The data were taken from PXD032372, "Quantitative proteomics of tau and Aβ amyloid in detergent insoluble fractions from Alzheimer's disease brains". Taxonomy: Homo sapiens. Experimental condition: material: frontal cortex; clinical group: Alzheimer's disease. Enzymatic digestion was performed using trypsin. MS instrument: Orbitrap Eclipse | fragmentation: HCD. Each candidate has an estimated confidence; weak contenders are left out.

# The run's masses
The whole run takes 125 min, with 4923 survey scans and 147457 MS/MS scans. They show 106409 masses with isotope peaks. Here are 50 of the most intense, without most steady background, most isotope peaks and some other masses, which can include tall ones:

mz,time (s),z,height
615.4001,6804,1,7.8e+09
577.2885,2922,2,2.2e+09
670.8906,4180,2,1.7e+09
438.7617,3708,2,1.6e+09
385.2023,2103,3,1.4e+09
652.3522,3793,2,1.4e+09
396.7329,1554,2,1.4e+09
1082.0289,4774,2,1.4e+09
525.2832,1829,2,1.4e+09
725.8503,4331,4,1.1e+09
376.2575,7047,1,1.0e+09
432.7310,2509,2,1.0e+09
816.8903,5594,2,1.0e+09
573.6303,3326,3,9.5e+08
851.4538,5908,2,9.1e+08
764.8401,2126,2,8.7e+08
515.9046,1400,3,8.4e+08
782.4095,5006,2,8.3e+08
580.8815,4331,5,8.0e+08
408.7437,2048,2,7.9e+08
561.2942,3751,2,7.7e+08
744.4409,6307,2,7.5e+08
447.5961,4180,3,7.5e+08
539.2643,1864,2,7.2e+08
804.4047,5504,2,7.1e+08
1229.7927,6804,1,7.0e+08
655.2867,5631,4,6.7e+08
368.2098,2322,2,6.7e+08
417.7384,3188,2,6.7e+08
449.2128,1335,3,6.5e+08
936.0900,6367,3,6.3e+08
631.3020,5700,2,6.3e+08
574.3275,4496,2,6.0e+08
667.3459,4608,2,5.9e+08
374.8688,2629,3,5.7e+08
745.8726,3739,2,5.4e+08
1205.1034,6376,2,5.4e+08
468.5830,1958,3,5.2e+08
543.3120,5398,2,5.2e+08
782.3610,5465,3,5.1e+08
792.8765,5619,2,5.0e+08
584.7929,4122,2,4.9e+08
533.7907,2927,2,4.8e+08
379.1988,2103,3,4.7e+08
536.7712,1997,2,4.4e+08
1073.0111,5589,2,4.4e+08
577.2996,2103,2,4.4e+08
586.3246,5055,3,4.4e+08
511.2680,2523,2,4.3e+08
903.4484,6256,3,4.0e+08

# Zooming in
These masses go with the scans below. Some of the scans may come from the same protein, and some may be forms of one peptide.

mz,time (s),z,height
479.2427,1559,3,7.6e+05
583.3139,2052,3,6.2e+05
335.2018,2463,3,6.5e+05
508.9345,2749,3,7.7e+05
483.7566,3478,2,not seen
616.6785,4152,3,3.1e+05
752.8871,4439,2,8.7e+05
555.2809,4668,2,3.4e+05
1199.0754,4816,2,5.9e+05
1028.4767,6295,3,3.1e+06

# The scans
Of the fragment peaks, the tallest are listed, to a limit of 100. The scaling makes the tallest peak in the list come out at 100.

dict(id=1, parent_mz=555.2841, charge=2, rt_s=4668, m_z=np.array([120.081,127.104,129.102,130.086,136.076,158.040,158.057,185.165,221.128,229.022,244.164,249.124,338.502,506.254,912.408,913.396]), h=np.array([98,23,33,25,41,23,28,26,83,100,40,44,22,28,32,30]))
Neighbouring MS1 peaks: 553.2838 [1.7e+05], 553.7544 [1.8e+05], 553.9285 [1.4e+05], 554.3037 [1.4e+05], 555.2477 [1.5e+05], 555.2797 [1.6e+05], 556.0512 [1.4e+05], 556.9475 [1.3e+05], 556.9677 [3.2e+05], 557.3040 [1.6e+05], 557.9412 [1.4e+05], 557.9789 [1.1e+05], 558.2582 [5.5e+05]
Explained peaks: immonium F (120.081), a2 (221.128), b2 (249.124), y2 (244.164), y1-H2O (129.102), y1-NH3 (130.086)
Matches: {"FTWTDSKPK": "possible"}
From: Vascular endothelial growth factor receptor 1 (FLT1, P17948), if the peptide is right

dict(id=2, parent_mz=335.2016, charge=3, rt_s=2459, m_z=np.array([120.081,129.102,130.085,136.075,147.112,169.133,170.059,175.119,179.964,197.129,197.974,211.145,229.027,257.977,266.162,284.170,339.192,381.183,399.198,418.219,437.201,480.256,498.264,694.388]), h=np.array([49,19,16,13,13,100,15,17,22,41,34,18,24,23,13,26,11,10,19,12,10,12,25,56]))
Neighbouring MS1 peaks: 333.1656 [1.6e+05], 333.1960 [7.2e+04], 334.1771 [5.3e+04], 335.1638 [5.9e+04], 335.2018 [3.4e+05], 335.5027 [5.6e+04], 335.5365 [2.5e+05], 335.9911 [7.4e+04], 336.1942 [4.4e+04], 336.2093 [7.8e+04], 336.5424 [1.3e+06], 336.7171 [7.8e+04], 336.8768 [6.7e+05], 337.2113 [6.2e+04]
Explained peaks: y6 (694.388), y2 (284.170), y4 (498.264), y1-H2O (129.102), y3 (399.198), b2 (211.145), y1-NH3 (130.085), y1 (147.112), y2-H2O (266.162), y4-H2O (480.256), y3-H2O (381.183)
Matches: {"LPVPVVDHK": "confident"}
From: Tripartite motif-containing protein 3 (TRIM3, O75382)

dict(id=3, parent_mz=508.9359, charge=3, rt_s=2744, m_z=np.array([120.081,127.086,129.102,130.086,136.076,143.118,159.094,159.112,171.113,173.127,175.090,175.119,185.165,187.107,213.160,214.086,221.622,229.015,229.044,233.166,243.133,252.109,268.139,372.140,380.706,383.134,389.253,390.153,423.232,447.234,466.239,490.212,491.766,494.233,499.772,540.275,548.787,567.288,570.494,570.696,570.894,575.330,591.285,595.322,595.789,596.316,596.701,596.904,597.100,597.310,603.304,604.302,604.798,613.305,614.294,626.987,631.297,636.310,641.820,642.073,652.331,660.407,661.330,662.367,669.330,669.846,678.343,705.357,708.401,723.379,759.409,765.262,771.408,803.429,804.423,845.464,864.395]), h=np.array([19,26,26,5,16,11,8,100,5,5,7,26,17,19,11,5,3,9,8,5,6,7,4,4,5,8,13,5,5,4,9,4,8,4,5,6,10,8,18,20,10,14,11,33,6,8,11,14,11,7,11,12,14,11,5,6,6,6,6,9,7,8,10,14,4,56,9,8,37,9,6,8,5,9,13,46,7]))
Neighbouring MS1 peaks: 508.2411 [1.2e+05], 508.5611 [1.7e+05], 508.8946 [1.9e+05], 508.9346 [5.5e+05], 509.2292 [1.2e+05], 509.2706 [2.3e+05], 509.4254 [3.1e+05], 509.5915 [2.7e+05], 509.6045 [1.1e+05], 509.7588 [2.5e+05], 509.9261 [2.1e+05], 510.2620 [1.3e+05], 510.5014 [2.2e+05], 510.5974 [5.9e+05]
Explained peaks: a2 (159.112), y11^2 (669.846), y7 (845.464), y6 (708.401), y5 (595.322), y1 (175.119), immonium F (120.081), b2 (187.107), int VL-CO (185.165), y10-NH3^2 (604.798), y10-H2O^2 (604.302), int VL (213.160), y10^2 (613.305), y11-NH3^2 (661.330), y9^2 (548.787), y8^2 (491.766), int NH (252.109), int LE (243.133), y9-NH3^2 (540.275), y7^2 (423.232), int LENH (494.233)
Matches: {"SVLENHHISSVFR": "confident"}
From: Dual specificity calcium/calmodulin-dependent 3',5'-cyclic nucleotide phosphodiesterase 1B (PDE1B, Q01064)

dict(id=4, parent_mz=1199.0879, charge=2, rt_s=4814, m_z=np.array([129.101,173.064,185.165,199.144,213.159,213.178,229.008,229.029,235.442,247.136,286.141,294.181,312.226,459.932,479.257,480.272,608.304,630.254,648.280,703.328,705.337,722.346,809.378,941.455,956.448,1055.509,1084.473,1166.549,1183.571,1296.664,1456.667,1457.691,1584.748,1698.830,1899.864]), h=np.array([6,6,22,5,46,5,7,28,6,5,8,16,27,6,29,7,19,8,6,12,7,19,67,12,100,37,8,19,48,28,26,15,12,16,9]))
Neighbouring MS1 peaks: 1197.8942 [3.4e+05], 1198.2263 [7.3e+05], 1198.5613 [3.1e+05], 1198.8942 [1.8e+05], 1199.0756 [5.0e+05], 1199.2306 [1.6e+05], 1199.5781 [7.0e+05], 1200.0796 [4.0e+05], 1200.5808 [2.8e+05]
Explained peaks: y8 (956.448), y7 (809.378), y10 (1183.571), b2 (213.159), y9 (1055.509), y4 (479.257), y11 (1296.664), b3 (312.226), a2 (185.165), y5 (608.304), y6 (722.346), y10-NH3 (1166.549), y2 (294.181), y13 (1584.748), y16 (1899.864), b10-NH3 (1084.473), int VAD (286.141), y1-H2O (129.101), int VV (199.144)
Matches: {"IVVADSNNQC[+57.0215]IQVFSNEGQFK": "probable"}
From: Tripartite motif-containing protein 3 (TRIM3, O75382)

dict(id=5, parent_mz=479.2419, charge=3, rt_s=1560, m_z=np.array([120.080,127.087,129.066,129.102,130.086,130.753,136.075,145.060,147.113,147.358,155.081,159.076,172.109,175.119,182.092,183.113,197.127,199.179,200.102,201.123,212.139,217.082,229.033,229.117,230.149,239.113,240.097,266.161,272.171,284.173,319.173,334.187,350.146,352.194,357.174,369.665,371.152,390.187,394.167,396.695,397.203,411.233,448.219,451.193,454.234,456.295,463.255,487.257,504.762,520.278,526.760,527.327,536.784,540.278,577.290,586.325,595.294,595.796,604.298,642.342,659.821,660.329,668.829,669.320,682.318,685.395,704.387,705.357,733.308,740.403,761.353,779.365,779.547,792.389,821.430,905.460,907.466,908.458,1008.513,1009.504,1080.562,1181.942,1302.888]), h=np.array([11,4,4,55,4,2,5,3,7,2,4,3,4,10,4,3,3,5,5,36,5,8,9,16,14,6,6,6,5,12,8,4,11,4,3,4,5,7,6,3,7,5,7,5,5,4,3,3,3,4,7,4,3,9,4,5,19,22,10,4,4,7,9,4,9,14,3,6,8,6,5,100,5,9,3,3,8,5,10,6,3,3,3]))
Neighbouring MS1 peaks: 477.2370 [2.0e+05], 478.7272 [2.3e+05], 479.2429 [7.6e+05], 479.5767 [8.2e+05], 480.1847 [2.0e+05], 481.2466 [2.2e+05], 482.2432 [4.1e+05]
Explained peaks: y7 (779.365), a2 (201.123), y11-NH3^2 (595.796), y5 (595.294), b2 (229.117), int TK (230.149), immonium F (120.080), y11^2 (604.298), y9 (1008.513), y1 (175.119), y6 (682.318), y12^2 (668.829), y10^2 (540.278), y3 (319.173), int ES (217.082), y8 (907.466), y4 (448.219), y7^2 (390.187), y8^2 (454.234), y7-H2O (761.353), int QA (200.102), int TK-H2O (212.139), int QA-CO (172.109), y12-H2O^2 (659.821), int SG (145.060), b3 (357.174), y9^2 (504.762)
Matches: {"VEQATKPSFESGR": "confident"}
From: RNA-binding motif protein, X chromosome (RBMX, P38159)

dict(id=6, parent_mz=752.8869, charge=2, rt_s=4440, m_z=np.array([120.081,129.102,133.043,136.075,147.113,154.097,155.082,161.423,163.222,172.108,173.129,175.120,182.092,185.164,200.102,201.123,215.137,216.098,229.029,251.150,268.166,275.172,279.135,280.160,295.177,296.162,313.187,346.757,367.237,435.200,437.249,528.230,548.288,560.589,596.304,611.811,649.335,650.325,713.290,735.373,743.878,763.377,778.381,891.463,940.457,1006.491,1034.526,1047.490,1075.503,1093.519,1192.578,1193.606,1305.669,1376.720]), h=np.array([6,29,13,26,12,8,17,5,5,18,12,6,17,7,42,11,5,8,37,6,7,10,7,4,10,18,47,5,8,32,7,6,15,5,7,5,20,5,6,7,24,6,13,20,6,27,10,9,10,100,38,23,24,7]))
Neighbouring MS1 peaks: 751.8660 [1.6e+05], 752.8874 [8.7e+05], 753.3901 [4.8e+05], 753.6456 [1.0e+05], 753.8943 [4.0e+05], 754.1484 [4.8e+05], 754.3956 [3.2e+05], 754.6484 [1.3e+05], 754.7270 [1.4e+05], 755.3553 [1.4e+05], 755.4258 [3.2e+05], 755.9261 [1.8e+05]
Explained peaks: y10 (1093.519), b3 (313.187), b2 (200.102), y11 (1192.578), y4 (435.200), y1-H2O (129.102), y9 (1006.491), y12 (1305.669), prec-H2O^2 (743.878), y6 (649.335), y8 (891.463), a2 (172.108), b3-NH3 (296.162), b2-H2O (182.092), y5 (548.288), y7 (778.381), immonium C(cam) (133.043), y1 (147.113), y2-NH3 (201.123), y3 (275.172), b3-H2O (295.177), y10-H2O (1075.503), y13 (1376.720), b6-H2O (596.304), b9-NH3 (940.457), int TI (215.137)
Matches: {"QALVSDLETIC[+57.0215]GAK": "confident"}
From: Tripartite motif-containing protein 3 (TRIM3, O75382)

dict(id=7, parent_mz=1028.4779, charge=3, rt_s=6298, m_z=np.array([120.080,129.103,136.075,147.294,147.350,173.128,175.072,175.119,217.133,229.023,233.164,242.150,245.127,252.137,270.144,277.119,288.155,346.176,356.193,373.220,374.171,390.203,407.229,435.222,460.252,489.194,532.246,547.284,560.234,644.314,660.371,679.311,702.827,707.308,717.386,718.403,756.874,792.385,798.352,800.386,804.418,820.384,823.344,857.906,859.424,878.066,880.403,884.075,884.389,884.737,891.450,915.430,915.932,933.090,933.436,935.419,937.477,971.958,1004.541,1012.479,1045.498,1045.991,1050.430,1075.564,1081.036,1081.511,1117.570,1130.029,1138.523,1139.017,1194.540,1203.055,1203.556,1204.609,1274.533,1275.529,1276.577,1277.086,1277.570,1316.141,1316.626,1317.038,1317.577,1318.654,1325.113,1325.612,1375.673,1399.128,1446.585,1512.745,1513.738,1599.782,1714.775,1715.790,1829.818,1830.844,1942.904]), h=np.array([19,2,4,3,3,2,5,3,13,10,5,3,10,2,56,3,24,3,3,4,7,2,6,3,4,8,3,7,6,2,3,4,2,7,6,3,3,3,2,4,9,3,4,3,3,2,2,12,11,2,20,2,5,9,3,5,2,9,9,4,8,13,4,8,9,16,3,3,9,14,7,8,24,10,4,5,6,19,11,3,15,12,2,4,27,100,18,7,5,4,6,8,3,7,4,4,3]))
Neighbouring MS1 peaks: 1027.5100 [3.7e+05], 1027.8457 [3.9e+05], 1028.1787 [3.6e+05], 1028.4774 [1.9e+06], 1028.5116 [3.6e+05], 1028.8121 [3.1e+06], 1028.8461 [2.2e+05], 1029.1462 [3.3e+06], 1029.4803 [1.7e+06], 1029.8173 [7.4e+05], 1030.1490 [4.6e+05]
Explained peaks: b3-H2O (270.144), y25^2 (1325.113), b3 (288.155), y9 (891.450), immonium F (120.080), y14 (1375.673), y22^2 M+1 (1139.017), int FP-CO (217.133), y20^2 M+1 (1045.991), int FP (245.127), y10 (1004.541), y19^2 (971.958), y8 (804.418), y22^2 (1138.523), y23^2 (1203.055), int PFED (489.194), y16 (1599.782), y20^2 (1045.498), y11 (1075.564), int PFEDAF (707.308), y5 (547.284), int PFE (374.171), y23-NH3^2 (1194.540), y7 (717.386), int PFEDA (560.234), a4 (407.229), y15 M+1 (1513.738), y24^2 (1276.577), b2 (175.072), y4 (460.252), y18 (1829.818), y15 (1512.745), y13 (1318.654), y3 (373.220), y16^2 (800.386), y17^2 (857.906), int FE (277.119), y19 (1942.904), b4 (435.222), y17 (1714.775), y1 (175.119), y15^2 (756.874), y22-NH3^2 (1130.029), y3-NH3 (356.193), y6 (660.371), y18^2 (915.430)
Matches: {"SSLFPFEDAFLDDSHGDQALSSGLSSPTR": "confident"}
From: Isoform 2 of Cytoplasmic polyadenylation element-binding protein 3 (CPEB3, Q8NE35-2)

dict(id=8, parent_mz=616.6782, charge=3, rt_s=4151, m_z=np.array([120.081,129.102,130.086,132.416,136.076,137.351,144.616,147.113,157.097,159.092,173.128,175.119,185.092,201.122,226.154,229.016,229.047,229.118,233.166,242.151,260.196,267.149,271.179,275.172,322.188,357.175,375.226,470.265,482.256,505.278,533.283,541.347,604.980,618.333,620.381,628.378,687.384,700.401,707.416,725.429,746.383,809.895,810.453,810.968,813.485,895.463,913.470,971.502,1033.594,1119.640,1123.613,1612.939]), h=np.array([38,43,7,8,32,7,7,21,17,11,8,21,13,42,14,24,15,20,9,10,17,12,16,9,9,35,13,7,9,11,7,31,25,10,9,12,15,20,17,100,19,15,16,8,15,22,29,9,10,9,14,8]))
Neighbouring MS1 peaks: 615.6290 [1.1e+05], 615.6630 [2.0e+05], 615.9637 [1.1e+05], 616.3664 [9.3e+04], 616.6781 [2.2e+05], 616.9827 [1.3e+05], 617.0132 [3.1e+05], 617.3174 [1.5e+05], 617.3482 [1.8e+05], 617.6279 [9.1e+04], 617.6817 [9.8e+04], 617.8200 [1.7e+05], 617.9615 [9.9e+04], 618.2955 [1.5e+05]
Explained peaks: y7 (725.429), a2 (201.122), y5 (541.347), b9 (913.470), b9-H2O (895.463), y1 (175.119), b2 (229.118), y7-H2O (707.416), y5^2 (271.179), y16^2 (810.453), b11 (1123.613), y6 (628.378), y11 (1119.640), int PKPSPI (620.381)
Matches: {"DLSTSPKPSPIPSPVLGR": "probable"}
From: EH domain-binding protein 1 (EHBP1, Q8NDI1)

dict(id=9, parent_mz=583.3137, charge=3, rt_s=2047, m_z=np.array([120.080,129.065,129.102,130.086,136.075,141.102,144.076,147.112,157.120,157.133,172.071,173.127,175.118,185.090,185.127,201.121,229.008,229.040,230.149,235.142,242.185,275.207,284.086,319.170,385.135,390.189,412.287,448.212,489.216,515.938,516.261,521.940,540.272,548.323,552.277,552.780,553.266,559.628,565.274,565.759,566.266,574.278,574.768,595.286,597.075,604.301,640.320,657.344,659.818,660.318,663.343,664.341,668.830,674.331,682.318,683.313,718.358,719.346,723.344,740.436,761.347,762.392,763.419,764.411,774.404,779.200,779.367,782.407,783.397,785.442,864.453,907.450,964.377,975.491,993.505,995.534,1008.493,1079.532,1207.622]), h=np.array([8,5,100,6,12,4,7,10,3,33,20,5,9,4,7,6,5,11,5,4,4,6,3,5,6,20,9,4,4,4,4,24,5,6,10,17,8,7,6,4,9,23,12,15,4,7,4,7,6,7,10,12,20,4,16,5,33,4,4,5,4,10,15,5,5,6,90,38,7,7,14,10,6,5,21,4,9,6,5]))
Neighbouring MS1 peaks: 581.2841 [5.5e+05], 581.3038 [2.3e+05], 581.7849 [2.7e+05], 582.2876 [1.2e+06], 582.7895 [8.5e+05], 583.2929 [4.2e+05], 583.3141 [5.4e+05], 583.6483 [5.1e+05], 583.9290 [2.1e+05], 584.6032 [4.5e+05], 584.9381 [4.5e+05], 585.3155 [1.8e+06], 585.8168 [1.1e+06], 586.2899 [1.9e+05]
Relative to scan 5, the neutral mass is about 312.22 Da heavier. Recurring here: scan 5's y6, y7, y7^2, y8, y9, y10^2, y11^2 and y12^2.
Explained peaks: y7 (779.367), y14^2 (782.407), a2 (157.133), y13^2 (718.358), y14^3 (521.940), y12^2 (668.830), y7^2 (390.189), y6 (682.318), y5 (595.286), y8 (907.450), y9 (1008.493), y1 (175.118), b4 (412.287), immonium F (120.080), y11^2 (604.301), b2 (185.127), y12-NH3^2 (660.318), y10 (1079.532), y12-H2O^2 (659.818), int TK (230.149), y3 (319.170), y11 (1207.622), b7 (740.436), y10^2 (540.272), int IK (242.185), y4 (448.212), y7-H2O (761.347), int PS (185.090)
Matches: {"AIKVEQATKPSFESGR": "confident"}
From: RNA-binding motif protein, X chromosome (RBMX, P38159)

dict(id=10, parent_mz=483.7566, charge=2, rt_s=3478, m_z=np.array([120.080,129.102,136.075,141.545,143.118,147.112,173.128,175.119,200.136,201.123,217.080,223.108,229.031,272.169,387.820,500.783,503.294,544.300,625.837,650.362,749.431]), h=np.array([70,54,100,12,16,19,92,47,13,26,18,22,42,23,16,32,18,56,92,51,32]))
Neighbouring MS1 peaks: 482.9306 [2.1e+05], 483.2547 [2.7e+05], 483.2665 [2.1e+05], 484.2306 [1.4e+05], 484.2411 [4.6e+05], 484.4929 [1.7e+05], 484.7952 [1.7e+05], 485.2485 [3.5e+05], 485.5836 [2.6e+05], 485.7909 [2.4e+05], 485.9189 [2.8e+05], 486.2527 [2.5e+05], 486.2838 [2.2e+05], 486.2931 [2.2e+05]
Explained peaks: -
Matches: unassigned

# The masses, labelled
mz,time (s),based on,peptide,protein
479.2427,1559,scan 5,VEQATKPSFESGR,RBMX
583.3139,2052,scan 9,AIKVEQATKPSFESGR,RBMX
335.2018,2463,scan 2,LPVPVVDHK,TRIM3
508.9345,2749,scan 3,SVLENHHISSVFR,PDE1B
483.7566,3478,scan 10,unknown,-
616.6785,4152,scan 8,DLSTSPKPSPIPSPVLGR,EHBP1
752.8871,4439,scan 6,QALVSDLETIC[+57.0215]GAK,TRIM3
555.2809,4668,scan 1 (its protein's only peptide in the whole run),FTWTDSKPK (uncertain),"FLT1, if the peptide is right (rests on one peptide)"
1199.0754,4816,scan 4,IVVADSNNQC[+57.0215]IQVFSNEGQFK,TRIM3
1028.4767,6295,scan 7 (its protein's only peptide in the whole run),SSLFPFEDAFLDDSHGDQALSSGLSSPTR,CPEB3 (rests on one peptide)

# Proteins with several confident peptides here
- Scans 2, 4 and 6: 3 peptides of Tripartite motif-containing protein 3 (TRIM3, O75382). These scans cover residues 217-230, 374-382 and 500-520 of its 744 residues.
- Scans 5 and 9: 2 peptides of RNA-binding motif protein, X chromosome (RBMX, P38159). These scans cover residues 78-93 of its 391 residues.